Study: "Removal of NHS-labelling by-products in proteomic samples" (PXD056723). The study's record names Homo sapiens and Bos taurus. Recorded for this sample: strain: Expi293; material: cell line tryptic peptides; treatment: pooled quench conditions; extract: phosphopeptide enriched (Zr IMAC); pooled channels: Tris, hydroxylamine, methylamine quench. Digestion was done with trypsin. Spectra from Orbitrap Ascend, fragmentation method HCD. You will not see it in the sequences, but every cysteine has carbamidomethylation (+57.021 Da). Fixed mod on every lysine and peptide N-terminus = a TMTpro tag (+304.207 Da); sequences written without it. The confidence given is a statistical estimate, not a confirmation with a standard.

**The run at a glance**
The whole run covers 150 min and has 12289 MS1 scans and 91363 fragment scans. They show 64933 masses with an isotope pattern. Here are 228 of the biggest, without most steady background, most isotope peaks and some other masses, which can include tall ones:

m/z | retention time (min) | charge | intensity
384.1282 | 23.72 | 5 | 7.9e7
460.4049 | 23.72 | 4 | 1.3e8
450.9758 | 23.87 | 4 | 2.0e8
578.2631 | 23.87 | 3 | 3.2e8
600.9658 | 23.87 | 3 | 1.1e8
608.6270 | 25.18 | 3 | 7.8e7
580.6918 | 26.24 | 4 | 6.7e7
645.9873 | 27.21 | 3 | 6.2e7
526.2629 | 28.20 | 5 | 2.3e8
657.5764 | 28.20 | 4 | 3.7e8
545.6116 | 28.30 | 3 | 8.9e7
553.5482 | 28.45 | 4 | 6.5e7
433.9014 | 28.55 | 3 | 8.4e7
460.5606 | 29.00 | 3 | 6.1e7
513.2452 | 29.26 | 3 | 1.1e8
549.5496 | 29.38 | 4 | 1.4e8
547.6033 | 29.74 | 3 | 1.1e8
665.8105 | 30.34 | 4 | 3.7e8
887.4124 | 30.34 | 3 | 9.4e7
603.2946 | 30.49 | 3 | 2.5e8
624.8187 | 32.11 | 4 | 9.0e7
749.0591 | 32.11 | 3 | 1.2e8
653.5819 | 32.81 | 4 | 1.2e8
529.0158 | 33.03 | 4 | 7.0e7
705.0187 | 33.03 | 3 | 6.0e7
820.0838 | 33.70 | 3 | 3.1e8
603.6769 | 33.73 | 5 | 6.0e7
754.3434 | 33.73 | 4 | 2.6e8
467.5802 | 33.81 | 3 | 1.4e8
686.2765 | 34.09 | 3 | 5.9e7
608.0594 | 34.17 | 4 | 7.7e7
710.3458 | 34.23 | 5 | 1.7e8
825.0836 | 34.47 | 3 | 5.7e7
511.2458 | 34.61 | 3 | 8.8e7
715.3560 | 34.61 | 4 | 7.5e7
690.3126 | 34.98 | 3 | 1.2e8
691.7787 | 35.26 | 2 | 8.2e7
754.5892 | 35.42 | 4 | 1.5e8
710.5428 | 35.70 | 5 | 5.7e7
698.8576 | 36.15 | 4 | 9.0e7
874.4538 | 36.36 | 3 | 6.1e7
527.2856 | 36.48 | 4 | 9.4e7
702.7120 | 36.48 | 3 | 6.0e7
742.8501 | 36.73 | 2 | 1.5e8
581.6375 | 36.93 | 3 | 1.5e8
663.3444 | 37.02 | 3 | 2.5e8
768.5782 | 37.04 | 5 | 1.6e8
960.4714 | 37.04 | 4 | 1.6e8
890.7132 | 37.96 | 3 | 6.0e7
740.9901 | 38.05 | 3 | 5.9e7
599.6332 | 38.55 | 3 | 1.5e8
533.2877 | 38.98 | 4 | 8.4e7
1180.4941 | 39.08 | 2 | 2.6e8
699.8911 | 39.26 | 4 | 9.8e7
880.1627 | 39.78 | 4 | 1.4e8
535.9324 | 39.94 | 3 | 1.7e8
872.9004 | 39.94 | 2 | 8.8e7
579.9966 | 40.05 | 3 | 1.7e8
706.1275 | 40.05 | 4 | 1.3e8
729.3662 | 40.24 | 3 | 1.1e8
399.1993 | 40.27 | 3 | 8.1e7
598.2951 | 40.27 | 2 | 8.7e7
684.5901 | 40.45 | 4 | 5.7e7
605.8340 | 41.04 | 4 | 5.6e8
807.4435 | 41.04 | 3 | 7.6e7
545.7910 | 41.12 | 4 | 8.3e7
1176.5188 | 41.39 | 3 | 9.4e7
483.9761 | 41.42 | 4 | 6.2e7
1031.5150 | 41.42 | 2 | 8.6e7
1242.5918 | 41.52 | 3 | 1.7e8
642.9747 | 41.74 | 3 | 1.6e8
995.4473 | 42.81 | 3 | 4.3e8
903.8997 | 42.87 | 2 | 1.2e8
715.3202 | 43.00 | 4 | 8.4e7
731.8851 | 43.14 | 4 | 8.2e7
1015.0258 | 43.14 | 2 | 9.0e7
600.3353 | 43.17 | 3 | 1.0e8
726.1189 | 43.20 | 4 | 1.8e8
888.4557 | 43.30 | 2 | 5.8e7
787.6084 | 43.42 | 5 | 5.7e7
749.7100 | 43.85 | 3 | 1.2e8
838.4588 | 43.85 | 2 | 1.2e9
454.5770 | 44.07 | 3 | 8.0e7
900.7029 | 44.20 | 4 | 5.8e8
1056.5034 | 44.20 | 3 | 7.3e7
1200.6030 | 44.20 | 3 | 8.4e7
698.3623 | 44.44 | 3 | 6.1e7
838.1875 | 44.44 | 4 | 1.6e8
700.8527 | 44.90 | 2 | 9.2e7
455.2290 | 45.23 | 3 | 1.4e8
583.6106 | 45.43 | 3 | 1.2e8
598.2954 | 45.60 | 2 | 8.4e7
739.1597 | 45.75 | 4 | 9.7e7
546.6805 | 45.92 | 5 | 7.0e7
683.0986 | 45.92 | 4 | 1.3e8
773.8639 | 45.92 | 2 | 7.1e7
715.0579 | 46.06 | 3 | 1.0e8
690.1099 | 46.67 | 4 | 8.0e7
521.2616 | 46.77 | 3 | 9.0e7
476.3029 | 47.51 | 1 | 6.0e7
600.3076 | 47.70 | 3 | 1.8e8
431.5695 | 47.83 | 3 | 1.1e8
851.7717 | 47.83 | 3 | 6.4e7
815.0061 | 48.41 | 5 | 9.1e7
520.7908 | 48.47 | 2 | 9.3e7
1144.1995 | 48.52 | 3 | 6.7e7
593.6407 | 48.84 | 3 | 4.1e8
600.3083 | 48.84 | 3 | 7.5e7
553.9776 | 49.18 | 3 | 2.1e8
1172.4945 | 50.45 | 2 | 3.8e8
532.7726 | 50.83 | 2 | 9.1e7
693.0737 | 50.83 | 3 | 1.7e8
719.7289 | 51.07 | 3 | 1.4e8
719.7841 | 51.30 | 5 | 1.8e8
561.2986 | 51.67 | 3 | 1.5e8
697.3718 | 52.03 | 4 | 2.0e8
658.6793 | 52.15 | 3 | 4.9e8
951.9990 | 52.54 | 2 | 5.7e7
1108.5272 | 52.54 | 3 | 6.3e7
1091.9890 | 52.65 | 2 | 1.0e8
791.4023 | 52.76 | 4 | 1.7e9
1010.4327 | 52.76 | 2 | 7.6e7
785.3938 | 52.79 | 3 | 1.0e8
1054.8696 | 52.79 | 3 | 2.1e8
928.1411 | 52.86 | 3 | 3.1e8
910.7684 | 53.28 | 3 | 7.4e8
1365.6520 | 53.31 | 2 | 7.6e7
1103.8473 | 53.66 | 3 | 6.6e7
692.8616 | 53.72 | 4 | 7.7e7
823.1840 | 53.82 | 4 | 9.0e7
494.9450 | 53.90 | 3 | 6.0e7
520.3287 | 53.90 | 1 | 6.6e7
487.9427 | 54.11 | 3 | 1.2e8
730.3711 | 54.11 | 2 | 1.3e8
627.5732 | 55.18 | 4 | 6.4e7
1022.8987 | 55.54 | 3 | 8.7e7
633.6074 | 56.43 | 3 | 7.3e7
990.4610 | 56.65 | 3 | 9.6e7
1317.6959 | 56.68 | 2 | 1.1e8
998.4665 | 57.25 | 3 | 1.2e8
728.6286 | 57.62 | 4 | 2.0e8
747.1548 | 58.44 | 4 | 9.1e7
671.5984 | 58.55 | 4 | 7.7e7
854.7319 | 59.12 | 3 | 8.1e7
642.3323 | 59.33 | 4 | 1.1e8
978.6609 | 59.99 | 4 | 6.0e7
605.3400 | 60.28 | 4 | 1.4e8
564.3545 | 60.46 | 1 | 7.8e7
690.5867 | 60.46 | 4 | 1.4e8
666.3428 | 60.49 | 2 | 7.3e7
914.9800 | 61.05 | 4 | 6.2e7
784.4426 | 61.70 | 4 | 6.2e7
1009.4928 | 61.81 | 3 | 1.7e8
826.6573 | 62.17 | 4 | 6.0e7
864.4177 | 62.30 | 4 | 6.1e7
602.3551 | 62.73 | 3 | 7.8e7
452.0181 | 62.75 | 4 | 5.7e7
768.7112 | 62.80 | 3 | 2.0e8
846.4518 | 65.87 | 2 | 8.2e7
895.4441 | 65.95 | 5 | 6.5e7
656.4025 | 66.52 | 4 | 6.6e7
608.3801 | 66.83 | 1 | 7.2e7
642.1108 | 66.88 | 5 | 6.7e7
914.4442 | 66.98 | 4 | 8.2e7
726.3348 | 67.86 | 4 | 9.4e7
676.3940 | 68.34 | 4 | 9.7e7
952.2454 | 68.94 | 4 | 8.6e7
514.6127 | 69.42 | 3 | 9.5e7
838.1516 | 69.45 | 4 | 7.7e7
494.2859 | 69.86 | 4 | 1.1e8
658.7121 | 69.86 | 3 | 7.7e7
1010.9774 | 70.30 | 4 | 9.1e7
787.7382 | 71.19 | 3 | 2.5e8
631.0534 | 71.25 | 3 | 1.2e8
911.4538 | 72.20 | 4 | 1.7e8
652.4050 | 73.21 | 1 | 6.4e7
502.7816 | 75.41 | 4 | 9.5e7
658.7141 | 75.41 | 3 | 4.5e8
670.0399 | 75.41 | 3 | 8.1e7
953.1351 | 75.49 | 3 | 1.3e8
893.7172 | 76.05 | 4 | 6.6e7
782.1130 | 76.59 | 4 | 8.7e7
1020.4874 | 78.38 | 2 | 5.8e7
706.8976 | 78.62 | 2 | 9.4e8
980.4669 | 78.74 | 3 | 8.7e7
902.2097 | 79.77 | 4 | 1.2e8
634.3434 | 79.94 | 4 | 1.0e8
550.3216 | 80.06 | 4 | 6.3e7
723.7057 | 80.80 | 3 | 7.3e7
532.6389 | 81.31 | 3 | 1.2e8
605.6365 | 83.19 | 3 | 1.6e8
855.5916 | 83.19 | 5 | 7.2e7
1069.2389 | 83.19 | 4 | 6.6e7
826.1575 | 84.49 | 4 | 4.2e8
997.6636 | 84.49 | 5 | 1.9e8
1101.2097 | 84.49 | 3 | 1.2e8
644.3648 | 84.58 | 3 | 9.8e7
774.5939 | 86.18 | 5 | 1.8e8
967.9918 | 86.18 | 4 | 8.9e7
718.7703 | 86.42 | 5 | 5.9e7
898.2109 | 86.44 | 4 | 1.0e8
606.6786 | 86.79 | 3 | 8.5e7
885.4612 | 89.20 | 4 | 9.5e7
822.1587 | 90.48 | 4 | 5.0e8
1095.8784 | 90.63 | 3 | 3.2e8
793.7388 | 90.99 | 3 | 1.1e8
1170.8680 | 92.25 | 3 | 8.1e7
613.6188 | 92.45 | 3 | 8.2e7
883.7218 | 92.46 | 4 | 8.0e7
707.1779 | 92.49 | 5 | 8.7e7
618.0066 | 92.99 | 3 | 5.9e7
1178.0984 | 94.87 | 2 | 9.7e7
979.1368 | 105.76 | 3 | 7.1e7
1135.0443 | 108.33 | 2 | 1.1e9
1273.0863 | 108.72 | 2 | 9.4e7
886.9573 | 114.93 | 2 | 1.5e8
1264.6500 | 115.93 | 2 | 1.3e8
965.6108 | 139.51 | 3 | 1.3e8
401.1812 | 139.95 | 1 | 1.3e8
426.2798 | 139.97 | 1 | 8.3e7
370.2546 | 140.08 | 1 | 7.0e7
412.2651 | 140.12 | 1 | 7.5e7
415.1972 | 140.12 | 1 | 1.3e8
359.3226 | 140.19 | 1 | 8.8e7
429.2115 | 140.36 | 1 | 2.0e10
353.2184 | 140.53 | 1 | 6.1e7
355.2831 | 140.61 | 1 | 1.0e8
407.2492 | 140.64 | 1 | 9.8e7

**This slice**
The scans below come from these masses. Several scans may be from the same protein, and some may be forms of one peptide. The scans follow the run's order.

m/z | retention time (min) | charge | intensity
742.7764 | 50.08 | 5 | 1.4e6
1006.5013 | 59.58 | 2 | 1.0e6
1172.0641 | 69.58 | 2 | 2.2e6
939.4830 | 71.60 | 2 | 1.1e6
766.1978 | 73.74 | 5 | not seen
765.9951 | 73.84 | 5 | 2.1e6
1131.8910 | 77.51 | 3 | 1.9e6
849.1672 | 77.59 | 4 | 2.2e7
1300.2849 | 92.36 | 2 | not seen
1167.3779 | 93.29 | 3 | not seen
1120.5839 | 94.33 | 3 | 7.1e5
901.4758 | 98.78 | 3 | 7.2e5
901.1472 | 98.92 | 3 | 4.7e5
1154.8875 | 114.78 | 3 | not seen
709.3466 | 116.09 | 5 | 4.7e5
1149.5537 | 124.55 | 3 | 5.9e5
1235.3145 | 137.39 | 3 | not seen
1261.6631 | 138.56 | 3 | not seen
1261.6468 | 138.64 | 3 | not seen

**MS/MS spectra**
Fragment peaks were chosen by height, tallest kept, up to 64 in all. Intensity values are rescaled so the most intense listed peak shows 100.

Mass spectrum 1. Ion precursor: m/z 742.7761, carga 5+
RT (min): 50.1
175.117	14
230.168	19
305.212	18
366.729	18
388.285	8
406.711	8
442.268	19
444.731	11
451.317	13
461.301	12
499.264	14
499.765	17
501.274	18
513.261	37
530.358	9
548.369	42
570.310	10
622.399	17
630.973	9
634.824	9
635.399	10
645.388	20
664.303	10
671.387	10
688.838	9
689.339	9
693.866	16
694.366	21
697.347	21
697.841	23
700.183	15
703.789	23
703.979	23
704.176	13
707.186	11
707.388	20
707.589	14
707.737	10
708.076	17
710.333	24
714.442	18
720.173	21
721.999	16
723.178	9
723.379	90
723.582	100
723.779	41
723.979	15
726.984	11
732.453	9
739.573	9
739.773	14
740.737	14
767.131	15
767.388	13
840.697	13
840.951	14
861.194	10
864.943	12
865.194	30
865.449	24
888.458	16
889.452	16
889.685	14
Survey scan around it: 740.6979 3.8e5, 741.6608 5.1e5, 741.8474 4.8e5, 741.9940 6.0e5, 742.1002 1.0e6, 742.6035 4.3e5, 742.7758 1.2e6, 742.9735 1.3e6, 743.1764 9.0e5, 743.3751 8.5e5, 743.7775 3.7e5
What it could be:
* HQFGNHIEGS[Phospho]PERDPSPVPKPS[Phospho]PK - about even
* HQFGNHIEGS[Phospho]PERDPS[Phospho]PVPKPSPK - less likely
* HQFGNHIEGSPERDPS[Phospho]PVPKPS[Phospho]PK - less likely
Assignments for the leading candidate: cleaved tag = 305.21 | y4++ = 406.71 | b1 = 442.27 | b5++ = 444.73 | y1 = 451.32 | b6++ = 513.26 | y2-H2O = 530.36 | y2 = 548.37 | y6-H3PO4++ = 622.40 | y6++ = 671.39 | y3-H2O = 697.35 | y4-H3PO4 = 714.44 | precursor-H3PO4^5 = 723.18 | b5 = 888.46

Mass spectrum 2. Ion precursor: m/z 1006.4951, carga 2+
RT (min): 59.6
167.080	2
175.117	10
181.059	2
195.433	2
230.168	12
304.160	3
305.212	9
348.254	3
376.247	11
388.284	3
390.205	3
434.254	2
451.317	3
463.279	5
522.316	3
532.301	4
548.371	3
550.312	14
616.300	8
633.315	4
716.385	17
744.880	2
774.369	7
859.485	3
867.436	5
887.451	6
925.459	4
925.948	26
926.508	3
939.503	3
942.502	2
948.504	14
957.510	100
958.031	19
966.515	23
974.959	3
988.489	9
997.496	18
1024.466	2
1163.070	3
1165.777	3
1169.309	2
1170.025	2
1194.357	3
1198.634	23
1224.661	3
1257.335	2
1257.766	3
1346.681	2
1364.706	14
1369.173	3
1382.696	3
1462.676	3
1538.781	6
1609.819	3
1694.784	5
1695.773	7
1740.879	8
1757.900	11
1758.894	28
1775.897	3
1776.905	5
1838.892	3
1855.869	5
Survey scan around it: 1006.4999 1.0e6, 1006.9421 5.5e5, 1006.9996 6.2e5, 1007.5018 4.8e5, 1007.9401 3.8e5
What it could be:
* ASSPS[Phospho]PLTIGTPESQR - almost certain
Assignments: y1 = 175.12 | cleaved tag = 305.21 | a1 = 348.25 | b1 = 376.25 | y3 = 390.21 | b2 = 463.28 | a3 = 522.32 | b3-H2O = 532.30 | b3 = 550.31 | y5 = 616.30 | b5-H3PO4 = 716.39 | y7 = 774.37 | y8 = 887.45 | b7-H3PO4 = 926.51 | precursor-H3PO4++ = 957.51 | y9 = 988.49 | precursor-H2O++ = 997.50 | y11 = 1198.63 | y13-H3PO4 = 1364.71 | y13 = 1462.68 | y15-H3PO4 = 1538.78

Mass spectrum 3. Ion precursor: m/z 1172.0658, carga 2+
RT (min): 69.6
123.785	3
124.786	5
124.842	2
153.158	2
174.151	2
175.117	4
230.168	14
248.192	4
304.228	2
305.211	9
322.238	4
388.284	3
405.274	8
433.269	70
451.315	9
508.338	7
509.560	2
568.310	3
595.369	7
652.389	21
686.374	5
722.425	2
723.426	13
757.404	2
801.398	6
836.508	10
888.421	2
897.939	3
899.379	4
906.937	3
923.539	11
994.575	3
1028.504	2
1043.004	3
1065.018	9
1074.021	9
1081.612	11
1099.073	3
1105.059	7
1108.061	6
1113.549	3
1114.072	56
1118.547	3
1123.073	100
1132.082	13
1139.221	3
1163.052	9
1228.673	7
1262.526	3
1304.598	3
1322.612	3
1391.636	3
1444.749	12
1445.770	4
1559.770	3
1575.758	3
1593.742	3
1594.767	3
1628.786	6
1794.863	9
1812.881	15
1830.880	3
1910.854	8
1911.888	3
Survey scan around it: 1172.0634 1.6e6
What it could be:
* QPSS[Phospho]DSEFSASLAGSGK - more likely than not
* QPS[Phospho]SDSEFSASLAGSGK - less likely
Assignments for the leading candidate: cleaved tag = 305.21 | a1 = 405.27 | b1 = 433.27 | y1 = 451.32 | y2 = 508.34 | y3 = 595.37 | y4 = 652.39 | b4-H3PO4 = 686.37 | y5 = 723.43 | b5-H3PO4 = 801.40 | y6 = 836.51 | b5 = 899.38 | y16-H3PO4++ = 906.94 | y7 = 923.54 | y8 = 994.58 | y9 = 1081.61 | precursor-H3PO4++ = 1123.07 | precursor-H2O++ = 1163.05 | y10 = 1228.67 | b8 = 1262.53 | b10-H3PO4 = 1322.61 | y12 = 1444.75 | y13 = 1559.77 | y14-H3PO4 = 1628.79 | y16-H3PO4 = 1812.88 | y16 = 1910.85

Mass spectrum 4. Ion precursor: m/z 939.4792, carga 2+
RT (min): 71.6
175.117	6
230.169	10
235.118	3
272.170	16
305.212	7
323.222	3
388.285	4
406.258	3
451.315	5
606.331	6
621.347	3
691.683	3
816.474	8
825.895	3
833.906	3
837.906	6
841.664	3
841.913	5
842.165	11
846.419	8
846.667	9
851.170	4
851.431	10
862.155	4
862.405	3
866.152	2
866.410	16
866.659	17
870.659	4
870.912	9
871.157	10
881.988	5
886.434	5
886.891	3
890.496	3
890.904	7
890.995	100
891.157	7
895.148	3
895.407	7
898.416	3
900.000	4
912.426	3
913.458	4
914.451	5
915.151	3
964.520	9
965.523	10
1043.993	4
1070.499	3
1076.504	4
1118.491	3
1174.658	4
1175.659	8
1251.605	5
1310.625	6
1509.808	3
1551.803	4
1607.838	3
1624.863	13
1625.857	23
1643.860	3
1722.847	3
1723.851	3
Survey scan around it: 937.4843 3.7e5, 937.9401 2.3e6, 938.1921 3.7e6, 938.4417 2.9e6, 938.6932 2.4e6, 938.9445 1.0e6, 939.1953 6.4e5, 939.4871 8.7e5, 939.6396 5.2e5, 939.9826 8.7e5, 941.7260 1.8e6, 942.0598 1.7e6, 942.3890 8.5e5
What it could be:
* TQSTEIPLPPAS[Phospho]PR - almost certain
Assignments: y1 = 175.12 | y2 = 272.17 | cleaved tag = 305.21 | b1 = 406.26 | y6-H3PO4 = 606.33 | b3 = 621.35 | y8-H3PO4 = 816.47 | b5 = 851.43 | precursor-H3PO4++ = 890.50 | y8 = 914.45 | b6 = 964.52 | b6 13C = 965.52 | b8 = 1174.66

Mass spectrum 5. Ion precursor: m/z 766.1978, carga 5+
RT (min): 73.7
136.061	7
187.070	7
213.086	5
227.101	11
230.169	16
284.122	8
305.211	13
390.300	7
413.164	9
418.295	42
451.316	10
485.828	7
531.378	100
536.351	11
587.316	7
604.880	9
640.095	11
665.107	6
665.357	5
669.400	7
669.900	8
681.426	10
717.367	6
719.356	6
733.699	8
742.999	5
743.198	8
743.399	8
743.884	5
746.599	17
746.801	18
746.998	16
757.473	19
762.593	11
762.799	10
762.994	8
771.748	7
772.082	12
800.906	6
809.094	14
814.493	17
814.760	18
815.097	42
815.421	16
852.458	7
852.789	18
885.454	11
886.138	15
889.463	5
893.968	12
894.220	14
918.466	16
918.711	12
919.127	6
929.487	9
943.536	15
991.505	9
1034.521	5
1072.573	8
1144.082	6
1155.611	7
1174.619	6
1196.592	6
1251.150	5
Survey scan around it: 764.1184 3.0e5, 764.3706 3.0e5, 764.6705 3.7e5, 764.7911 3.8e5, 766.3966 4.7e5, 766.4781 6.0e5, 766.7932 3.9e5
What it could be:
* LLPEGEETLES[Phospho]DDEKDEHTSKK picked at isotope +1 - highly likely
* LLPEGEET[Phospho]LESDDEKDEHTSKK picked at isotope +1 - less likely
Assignments for the leading candidate: internal PEG = 284.12 | cleaved tag = 305.21 | a1 = 390.30 | internal PEGE = 413.16 | b1 = 418.30 | y1 = 451.32 | y3++ = 485.83 | b2 = 531.38 | y4++ = 536.35 | y5++ = 604.88 | y6++ = 669.40 | y6++ 13C = 669.90 | b4 = 757.47 | precursor-NH3^5 = 762.59 | precursor-NH3^5 13C = 762.80 | precursor-NH3^5 13C2 = 762.99 | b5 = 814.49 | b6 = 943.54 | b7 = 1072.57 | b8-H2O = 1155.61

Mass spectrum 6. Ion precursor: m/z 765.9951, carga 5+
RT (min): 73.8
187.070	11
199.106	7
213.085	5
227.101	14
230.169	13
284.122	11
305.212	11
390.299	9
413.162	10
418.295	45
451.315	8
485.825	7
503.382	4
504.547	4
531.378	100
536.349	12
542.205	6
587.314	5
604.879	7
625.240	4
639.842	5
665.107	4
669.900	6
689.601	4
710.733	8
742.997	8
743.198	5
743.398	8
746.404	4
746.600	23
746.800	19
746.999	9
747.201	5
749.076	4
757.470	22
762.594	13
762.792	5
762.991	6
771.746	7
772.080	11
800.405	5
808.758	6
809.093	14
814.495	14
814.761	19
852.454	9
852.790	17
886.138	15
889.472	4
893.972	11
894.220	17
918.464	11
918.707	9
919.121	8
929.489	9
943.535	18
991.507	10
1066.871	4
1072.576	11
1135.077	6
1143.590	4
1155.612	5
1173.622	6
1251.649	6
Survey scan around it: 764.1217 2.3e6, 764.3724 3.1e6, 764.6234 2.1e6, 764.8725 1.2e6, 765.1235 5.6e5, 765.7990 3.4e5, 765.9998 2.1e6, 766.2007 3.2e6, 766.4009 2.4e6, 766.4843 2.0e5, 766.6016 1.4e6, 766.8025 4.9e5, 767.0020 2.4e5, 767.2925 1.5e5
What it could be:
* LLPEGEETLES[Phospho]DDEKDEHTSKK - highly likely
Assignments: internal EG = 187.07 | internal PE-CO = 199.11 | internal PE = 227.10 | internal PEG = 284.12 | cleaved tag = 305.21 | a1 = 390.30 | internal PEGE = 413.16 | b1 = 418.30 | y1 = 451.32 | y3++ = 485.83 | a2 = 503.38 | b2 = 531.38 | y4++ = 536.35 | internal PEGEE = 542.21 | y5++ = 604.88 | precursor-H3PO4^5 = 746.40 | b4 = 757.47 | precursor-NH3^5 = 762.59 | precursor-NH3^5 13C = 762.79 | precursor-NH3^5 13C2 = 762.99 | b5 = 814.50 | b6 = 943.54 | b7 = 1072.58 | b8-H2O = 1155.61 | b8 = 1173.62

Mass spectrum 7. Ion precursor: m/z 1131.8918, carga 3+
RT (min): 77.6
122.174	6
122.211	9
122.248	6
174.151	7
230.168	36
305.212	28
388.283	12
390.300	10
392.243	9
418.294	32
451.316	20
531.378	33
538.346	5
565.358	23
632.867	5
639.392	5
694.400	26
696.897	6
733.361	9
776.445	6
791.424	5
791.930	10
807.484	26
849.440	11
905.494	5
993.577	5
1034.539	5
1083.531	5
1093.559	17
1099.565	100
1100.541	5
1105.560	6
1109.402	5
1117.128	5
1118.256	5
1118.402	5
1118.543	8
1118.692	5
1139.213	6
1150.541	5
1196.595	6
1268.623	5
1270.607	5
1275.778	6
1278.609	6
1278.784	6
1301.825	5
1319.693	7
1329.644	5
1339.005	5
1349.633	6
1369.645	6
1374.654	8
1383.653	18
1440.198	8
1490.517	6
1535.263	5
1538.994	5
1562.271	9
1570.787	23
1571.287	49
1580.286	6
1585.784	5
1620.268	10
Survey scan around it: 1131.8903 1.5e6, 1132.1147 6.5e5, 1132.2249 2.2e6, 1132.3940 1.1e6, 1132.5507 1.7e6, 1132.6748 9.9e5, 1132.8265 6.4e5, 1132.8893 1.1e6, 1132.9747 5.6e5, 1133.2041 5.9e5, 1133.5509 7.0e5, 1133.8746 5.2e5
Against scan 6, the neutral mass is about 432.29 Da lighter. Recurring here: scan 6's b1, b2 and y1.
What it could be:
* LLPEGEET[Phospho]LESDDEKDEHTSK - about even
* LLPEGEETLES[Phospho]DDEKDEHTSK - less likely
Assignments for the leading candidate: cleaved tag = 305.21 | a1 = 390.30 | b1 = 418.29 | y1 = 451.32 | b2 = 531.38 | y2 = 538.35 | y3 = 639.39 | y4 = 776.45 | y8++ = 791.42 | y5 = 905.49

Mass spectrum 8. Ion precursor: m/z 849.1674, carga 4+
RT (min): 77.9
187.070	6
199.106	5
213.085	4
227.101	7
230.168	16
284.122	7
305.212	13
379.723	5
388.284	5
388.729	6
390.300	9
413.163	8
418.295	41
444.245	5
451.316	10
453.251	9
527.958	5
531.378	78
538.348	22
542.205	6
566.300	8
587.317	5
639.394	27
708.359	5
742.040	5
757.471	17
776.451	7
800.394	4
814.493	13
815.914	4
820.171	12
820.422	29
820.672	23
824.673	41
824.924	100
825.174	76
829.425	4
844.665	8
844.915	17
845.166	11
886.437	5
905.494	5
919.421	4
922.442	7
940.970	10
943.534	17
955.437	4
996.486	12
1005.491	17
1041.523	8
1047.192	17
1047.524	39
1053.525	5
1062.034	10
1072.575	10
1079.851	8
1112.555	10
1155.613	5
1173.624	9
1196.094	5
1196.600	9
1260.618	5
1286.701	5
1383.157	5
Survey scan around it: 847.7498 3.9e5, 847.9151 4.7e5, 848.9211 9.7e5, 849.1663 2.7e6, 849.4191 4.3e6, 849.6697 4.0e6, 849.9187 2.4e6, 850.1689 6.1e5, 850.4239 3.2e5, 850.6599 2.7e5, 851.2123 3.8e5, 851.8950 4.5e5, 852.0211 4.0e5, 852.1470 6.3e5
Relative to scan 6, this peptide measures about 432.30 Da lighter. Shared peaks include scan 6's b1, b2, b4, b5, b6, b7, b8 and y1. Moved by the same mass, divided by the ion's charge: scan 6's y5++ to 388.73 (y4++ here).
What it could be:
* LLPEGEETLES[Phospho]DDEKDEHTSK - almost certain
Assignments: internal EG = 187.07 | internal PE-CO = 199.11 | internal PE = 227.10 | internal PEG = 284.12 | cleaved tag = 305.21 | y4-H2O++ = 379.72 | y4++ = 388.73 | a1 = 390.30 | internal PEGE = 413.16 | b1 = 418.30 | y5-H2O++ = 444.25 | y1 = 451.32 | y5++ = 453.25 | y8+++ = 527.96 | b2 = 531.38 | y2 = 538.35 | internal PEGEE = 542.21 | y9+++ = 566.30 | y3 = 639.39 | b4 = 757.47 | y4 = 776.45 | b5 = 814.49 | precursor-H3PO4++++ = 824.67 | precursor-H3PO4++++ 13C = 824.92 | precursor-H3PO4++++ 13C2 = 825.17 | precursor-H2O++++ = 844.67 | precursor-NH3++++ = 844.92 | precursor-NH3++++ 13C = 845.17 | y5 = 905.49 | y11-H3PO4++ = 940.97 | b6 = 943.53 | y12-H3PO4++ = 1005.49 | y13-H3PO4++ = 1062.03 | b7 = 1072.58 | y14-H3PO4++ = 1112.56 | b8-H2O = 1155.61 | b8 = 1173.62 | b16-H3PO4++ = 1196.09 | b16-H3PO4++ 13C = 1196.60 | b17-H3PO4++ = 1260.62 | b9 = 1286.70 | y19-H3PO4++ = 1383.16

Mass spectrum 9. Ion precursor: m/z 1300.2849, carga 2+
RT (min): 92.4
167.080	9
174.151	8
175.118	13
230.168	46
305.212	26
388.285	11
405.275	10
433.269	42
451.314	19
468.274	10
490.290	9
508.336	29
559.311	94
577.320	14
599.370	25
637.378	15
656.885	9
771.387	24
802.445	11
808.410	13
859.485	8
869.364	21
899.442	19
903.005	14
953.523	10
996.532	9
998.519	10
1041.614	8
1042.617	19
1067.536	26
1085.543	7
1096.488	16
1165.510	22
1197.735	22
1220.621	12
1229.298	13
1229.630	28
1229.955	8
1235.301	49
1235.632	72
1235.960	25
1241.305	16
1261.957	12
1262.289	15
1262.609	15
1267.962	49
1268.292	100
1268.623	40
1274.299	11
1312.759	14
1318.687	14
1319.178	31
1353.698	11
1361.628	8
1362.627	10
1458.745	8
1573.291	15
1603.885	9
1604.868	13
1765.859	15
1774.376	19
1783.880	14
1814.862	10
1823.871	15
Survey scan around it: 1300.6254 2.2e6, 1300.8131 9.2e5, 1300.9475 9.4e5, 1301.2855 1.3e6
What it could be: no reliable match

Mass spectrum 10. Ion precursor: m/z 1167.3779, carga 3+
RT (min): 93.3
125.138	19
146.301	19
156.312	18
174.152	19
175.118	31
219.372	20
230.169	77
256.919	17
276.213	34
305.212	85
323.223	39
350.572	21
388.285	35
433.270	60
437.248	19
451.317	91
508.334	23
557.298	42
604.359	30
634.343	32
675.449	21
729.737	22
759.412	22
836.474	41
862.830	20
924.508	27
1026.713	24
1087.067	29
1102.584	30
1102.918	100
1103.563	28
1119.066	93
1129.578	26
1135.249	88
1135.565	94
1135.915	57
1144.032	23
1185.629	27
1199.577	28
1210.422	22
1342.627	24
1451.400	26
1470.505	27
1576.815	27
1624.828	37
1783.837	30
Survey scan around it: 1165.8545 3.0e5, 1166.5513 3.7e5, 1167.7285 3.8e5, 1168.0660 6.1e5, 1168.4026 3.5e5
What it could be: not identified

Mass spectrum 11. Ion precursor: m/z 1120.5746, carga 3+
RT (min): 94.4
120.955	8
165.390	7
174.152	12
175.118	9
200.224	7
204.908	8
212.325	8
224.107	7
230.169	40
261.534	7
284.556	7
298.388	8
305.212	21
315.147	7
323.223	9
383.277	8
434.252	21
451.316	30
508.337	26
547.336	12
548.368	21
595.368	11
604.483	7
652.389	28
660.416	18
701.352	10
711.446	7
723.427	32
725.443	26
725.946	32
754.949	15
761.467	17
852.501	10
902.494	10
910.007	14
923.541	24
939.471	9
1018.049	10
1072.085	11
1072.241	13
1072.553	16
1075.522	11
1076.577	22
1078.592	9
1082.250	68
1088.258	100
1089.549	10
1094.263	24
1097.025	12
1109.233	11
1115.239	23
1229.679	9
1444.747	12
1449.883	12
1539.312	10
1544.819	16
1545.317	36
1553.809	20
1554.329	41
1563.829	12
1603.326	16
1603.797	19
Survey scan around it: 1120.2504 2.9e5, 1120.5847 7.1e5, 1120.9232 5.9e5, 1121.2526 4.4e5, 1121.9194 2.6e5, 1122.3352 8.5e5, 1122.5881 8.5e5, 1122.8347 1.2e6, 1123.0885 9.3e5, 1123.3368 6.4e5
What it could be:
* EILTAGKQPS[Phospho]SDSEFSASLAGSGK - about even
* EILTAGKQPSS[Phospho]DSEFSASLAGSGK - less likely
* EILTAGKQPSSDS[Phospho]EFSASLAGSGK - less likely
* EILTAGKQPSSDSEFS[Phospho]ASLAGSGK - less likely
Assignments for the leading candidate: cleaved tag = 305.21 | b1 = 434.25 | y1 = 451.32 | y2 = 508.34 | b2 = 547.34 | y3 = 595.37 | y4 = 652.39 | b3 = 660.42 | y5 = 723.43 | b8++ = 725.44 | b8++ 13C = 725.95 | b4 = 761.47 | y7 = 923.54 | y12 = 1444.75 | b8 = 1449.88

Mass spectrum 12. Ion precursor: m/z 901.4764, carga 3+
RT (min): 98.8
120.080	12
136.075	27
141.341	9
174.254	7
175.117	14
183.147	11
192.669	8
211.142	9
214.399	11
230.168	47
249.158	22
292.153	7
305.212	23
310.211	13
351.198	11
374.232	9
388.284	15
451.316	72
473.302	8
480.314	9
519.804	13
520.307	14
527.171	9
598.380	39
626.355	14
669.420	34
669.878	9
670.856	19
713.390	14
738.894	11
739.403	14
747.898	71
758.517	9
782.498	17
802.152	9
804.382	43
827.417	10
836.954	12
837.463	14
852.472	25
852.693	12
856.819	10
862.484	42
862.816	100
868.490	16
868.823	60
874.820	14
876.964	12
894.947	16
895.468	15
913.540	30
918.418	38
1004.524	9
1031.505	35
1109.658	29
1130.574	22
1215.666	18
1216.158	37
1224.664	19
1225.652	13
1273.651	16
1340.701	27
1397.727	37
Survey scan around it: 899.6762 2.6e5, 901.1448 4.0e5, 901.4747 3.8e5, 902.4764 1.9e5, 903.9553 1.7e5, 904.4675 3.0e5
What it could be:
* EGKDVNSSS[Phospho]PVMLAFK picked at isotope +1 - highly likely
Assignments: imm. F = 120.08 | cleaved tag = 305.21 | y1 = 451.32 | b4++ = 519.80 | b4++ 13C = 520.31 | y2 = 598.38 | b6++ = 626.36 | y3 = 669.42 | b7++ = 669.88 | b8++ = 713.39 | b9-H3PO4++ = 747.90 | y4 = 782.50 | precursor-H3PO4+++ = 868.49 | precursor-H3PO4+++ 13C = 868.82 | b11++ = 894.95 | precursor-NH3+++ = 895.47 | y5 = 913.54 | y7 = 1109.66

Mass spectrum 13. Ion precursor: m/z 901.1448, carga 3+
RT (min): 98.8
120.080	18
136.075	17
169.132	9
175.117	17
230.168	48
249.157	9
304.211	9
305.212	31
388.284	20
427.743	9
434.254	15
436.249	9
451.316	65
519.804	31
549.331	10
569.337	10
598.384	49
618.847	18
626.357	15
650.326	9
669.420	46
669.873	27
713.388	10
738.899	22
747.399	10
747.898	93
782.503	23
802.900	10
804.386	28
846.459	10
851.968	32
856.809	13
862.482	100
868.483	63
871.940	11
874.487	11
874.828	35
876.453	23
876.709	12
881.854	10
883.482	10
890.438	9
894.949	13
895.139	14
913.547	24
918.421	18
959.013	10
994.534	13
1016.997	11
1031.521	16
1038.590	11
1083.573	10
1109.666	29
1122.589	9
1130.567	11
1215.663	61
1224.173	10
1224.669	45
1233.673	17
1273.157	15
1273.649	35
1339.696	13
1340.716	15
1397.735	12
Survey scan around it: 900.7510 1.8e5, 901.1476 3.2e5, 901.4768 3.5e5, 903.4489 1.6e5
What it could be:
* EGKDVNSSS[Phospho]PVMLAFK - highly likely
Assignments: imm. F = 120.08 | cleaved tag = 305.21 | b1 = 434.25 | y1 = 451.32 | b4++ = 519.80 | b5++ = 569.34 | y2 = 598.38 | b6++ = 626.36 | y3 = 669.42 | b7++ = 669.87 | b8++ = 713.39 | b9-H3PO4++ = 747.90 | y4 = 782.50 | precursor-H3PO4+++ = 868.48 | b11++ = 894.95 | precursor-H2O+++ = 895.14 | y5 = 913.55 | b4 = 1038.59 | y7 = 1109.67

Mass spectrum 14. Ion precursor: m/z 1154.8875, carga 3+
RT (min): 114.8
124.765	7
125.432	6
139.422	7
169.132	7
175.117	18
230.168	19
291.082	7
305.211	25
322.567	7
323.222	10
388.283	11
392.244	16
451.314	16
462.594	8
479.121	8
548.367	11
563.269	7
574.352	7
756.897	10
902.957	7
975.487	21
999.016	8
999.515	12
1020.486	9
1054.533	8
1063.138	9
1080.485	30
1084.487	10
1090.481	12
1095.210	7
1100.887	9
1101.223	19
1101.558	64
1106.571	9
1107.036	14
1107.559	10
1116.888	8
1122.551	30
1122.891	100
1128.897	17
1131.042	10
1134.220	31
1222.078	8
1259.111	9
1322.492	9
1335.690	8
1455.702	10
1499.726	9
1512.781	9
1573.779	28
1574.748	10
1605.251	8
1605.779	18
What it could be:
* SLS[Phospho]FEM[Oxidation]QQDELIEKPMSPMQYAR - highly likely
Assignments: y1 = 175.12 | cleaved tag = 305.21 | b1 = 392.24 | b3-H3PO4 = 574.35 | y10++ = 756.90 | y14++ = 999.02 | y14++ 13C = 999.52 | y9 = 1080.49 | y10 = 1512.78

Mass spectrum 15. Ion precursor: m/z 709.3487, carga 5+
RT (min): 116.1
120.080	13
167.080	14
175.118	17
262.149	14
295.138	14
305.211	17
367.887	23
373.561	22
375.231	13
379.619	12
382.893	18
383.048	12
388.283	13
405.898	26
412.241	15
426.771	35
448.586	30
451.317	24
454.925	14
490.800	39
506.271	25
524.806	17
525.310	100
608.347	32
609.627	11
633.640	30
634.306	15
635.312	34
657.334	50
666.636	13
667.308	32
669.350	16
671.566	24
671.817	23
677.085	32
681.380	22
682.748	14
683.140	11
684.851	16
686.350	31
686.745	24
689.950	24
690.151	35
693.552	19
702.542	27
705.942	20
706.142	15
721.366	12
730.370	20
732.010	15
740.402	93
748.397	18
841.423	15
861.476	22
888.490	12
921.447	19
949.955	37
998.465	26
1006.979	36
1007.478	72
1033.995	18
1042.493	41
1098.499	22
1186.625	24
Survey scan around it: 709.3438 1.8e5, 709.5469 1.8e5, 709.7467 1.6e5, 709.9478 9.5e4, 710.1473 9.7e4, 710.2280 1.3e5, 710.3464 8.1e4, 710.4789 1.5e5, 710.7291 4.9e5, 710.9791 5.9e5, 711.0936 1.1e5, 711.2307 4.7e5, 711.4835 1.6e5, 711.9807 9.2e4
What it could be:
* DKQS[Phospho]PSQANGCSDHRPIDILEMLSR - highly likely
Assignments: y1 = 175.12 | y2 = 262.15 | cleaved tag = 305.21 | y3 = 375.23 | b2++ = 426.77 | b3++ = 490.80 | y4 = 506.27 | b4-H3PO4++ = 525.31 | y16+++ = 633.64 | y5 = 635.31 | b6-H2O++ = 657.33 | b7-H3PO4++ = 681.38 | precursor-NH3^5 = 705.94 | precursor-NH3^5 13C = 706.14 | b7-H2O++ = 721.37 | b7++ = 730.37 | y12++ = 740.40 | y6 = 748.40 | y14++ = 841.42 | y7 = 861.48 | y15++ = 921.45 | y16++ = 949.96 | y17-NH3++ = 998.47 | y17++ = 1006.98 | y17++ 13C = 1007.48 | y18++ = 1042.49

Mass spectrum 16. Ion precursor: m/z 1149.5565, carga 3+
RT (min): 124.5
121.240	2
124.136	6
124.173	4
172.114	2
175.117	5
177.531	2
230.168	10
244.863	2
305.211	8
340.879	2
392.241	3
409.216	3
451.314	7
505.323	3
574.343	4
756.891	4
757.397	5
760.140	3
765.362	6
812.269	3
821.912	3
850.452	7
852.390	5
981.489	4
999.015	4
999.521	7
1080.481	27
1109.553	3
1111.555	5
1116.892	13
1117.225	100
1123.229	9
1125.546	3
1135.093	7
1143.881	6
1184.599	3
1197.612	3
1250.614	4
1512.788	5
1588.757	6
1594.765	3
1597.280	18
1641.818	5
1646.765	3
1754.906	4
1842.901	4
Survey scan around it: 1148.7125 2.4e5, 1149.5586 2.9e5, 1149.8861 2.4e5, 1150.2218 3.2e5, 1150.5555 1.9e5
Against scan 14, the neutral mass is about 15.99 Da lighter. Recurring here: scan 14's b1, y1, y9, y10, y10++ and y14++.
What it could be:
* SLS[Phospho]FEMQQDELIEKPMSPMQYAR - almost certain
Assignments: y1 = 175.12 | cleaved tag = 305.21 | b1 = 392.24 | y3 = 409.22 | b2 = 505.32 | b3-H3PO4 = 574.34 | y10++ = 756.89 | y10++ 13C = 757.40 | y6 = 765.36 | b5-H3PO4 = 850.45 | y7 = 852.39 | b6-H3PO4 = 981.49 | y14++ = 999.02 | y14++ 13C = 999.52 | y9 = 1080.48 | b7-H3PO4 = 1109.55 | y16-H2O++ = 1111.56 | precursor-H3PO4+++ = 1116.89 | b14-H3PO4++ = 1135.09 | precursor-NH3+++ = 1143.88 | y17++ = 1184.60 | y10 = 1512.79 | b11-H3PO4 = 1594.77 | y11 = 1641.82 | y12 = 1754.91

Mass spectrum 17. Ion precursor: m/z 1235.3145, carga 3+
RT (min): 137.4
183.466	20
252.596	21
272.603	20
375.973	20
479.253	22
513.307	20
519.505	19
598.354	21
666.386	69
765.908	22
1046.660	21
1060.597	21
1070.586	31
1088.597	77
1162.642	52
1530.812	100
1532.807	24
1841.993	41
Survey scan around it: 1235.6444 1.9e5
What it could be:
* HAPTYTIPLSPVLS[Phospho]PTLPAEAPTAQVPPSLPR picked at isotope +1 - about even
* HAPTYTIPLS[Phospho]PVLSPTLPAEAPTAQVPPSLPR picked at isotope +1 - less likely
Assignments for the leading candidate: b6-H2O++ = 479.25 | b2 = 513.31 | y6 = 666.39 | y15++ = 765.91 | a7 = 1060.60 | b7-H2O = 1070.59 | b7 = 1088.60 | y11 = 1162.64 | y15 = 1530.81 | y18 = 1841.99

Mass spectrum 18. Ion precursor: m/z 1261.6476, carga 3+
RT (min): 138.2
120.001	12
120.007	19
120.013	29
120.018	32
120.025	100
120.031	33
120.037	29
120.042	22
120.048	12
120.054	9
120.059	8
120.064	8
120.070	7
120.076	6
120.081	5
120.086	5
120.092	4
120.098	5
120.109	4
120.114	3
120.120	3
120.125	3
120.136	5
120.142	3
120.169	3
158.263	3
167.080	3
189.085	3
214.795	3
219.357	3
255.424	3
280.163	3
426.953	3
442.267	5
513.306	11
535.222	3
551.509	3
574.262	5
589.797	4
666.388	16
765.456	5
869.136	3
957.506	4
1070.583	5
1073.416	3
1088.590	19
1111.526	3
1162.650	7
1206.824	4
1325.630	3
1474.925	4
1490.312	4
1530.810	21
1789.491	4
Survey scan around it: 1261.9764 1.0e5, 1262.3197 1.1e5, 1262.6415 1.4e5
What it could be:
* HAPTYTIPLS[Phospho]PVLS[Phospho]PTLPAEAPTAQVPPSLPR - about even
* HAPTYTIPLS[Phospho]PVLSPT[Phospho]LPAEAPTAQVPPSLPR - less likely
Assignments for the leading candidate: b1 = 442.27 | b2 = 513.31 | y6 = 666.39 | y7 = 765.46 | b6-H2O = 957.51 | b7-H2O = 1070.58 | b7 = 1088.59 | y11 = 1162.65 | y15 = 1530.81

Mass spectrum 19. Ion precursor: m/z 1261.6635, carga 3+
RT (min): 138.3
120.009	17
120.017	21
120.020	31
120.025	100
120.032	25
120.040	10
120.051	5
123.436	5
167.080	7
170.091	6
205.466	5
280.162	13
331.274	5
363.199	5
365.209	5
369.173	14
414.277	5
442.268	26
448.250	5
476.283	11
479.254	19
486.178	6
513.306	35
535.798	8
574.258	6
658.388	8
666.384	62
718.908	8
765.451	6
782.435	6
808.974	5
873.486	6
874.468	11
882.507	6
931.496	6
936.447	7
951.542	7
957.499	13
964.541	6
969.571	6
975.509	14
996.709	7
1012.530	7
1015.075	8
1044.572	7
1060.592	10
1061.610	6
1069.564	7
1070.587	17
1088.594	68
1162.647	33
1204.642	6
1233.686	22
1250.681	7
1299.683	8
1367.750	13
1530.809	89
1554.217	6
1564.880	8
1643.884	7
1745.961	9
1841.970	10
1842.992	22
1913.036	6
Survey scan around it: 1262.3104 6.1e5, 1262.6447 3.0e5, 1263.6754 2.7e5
What it could be:
* HAPTYTIPLS[Phospho]PVLS[Phospho]PTLPAEAPTAQVPPSLPR - more likely than not
* HAPTYTIPLS[Phospho]PVLSPT[Phospho]LPAEAPTAQVPPSLPR - less likely
Assignments for the leading candidate: internal PAEA = 369.17 | a1 = 414.28 | b1 = 442.27 | b6-H2O++ = 479.25 | b2 = 513.31 | b7-H2O++ = 535.80 | internal PLS[Phospho]PV = 574.26 | y6 = 666.38 | y7 = 765.45 | b12-H3PO4++ = 782.44 | b5 = 874.47 | b6-H2O = 957.50 | y9 = 964.54 | b6 = 975.51 | a7 = 1060.59 | b7-H2O = 1070.59 | b7 = 1088.59 | y11 = 1162.65 | y12 = 1233.69 | b10-H3PO4 = 1367.75 | y15 = 1530.81 | y16 = 1643.88 | y18 = 1841.97

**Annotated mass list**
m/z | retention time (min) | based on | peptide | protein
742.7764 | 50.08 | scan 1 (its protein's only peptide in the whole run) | HQFGNHIEGS[Phospho]PERDPSPVPKPS[Phospho]PK (site uncertain) | EFCAB7 (rests on one peptide)
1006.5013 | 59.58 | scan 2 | ASSPS[Phospho]PLTIGTPESQR | DCP1A
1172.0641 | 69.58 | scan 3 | QPSS[Phospho]DSEFSASLAGSGK (site uncertain) | WNK3
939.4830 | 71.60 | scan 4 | TQSTEIPLPPAS[Phospho]PR | WNK3
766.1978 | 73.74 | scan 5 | LLPEGEETLES[Phospho]DDEKDEHTSKK picked at isotope +1 (site uncertain) | C1orf52
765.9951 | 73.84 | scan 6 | LLPEGEETLES[Phospho]DDEKDEHTSKK | C1orf52
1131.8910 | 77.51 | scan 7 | LLPEGEET[Phospho]LESDDEKDEHTSK (site uncertain) | C1orf52
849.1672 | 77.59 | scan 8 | LLPEGEETLES[Phospho]DDEKDEHTSK | C1orf52
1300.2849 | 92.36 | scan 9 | unknown | -
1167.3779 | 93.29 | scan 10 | unknown | -
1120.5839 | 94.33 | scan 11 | EILTAGKQPS[Phospho]SDSEFSASLAGSGK (site uncertain) | WNK3
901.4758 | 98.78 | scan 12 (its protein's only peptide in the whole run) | EGKDVNSSS[Phospho]PVMLAFK picked at isotope +1 | TSNAX (rests on one peptide)
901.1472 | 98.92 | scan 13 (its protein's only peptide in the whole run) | EGKDVNSSS[Phospho]PVMLAFK | TSNAX (rests on one peptide)
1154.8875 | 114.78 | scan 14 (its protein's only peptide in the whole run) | SLS[Phospho]FEM[Oxidation]QQDELIEKPMSPMQYAR | IVNS1ABP (rests on one peptide)
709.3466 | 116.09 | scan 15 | DKQS[Phospho]PSQANGCSDHRPIDILEMLSR | DCP1A
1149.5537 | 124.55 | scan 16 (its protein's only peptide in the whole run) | SLS[Phospho]FEMQQDELIEKPMSPMQYAR | IVNS1ABP (rests on one peptide)
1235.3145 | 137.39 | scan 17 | HAPTYTIPLSPVLS[Phospho]PTLPAEAPTAQVPPSLPR picked at isotope +1 (only a guess) | DCP1A, if the peptide is right
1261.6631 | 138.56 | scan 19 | HAPTYTIPLS[Phospho]PVLS[Phospho]PTLPAEAPTAQVPPSLPR (site uncertain) | DCP1A
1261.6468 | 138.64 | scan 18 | HAPTYTIPLS[Phospho]PVLS[Phospho]PTLPAEAPTAQVPPSLPR (only a guess) | DCP1A, if the peptide is right

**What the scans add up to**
- Scans 2, 15 and 19: 3 peptides of mRNA-decapping enzyme 1A (DCP1A, Q9NPI6). These scans cover residues 139-163, 306-337 and 521-536 of its 582 residues. Scans 17 and 18 may belong here too.
- Scans 3, 4 and 11: 3 peptides of Serine/threonine-protein kinase WNK3 (WNK3, Q9BYP7). These scans cover residues 1461-1484 and 1574-1587 of its 1800 residues.
- Scans 5, 6, 7 and 8: 2 peptides of UPF0690 protein C1orf52 (C1orf52, Q8N6N3). These scans cover residues 148-169 of its 182 residues.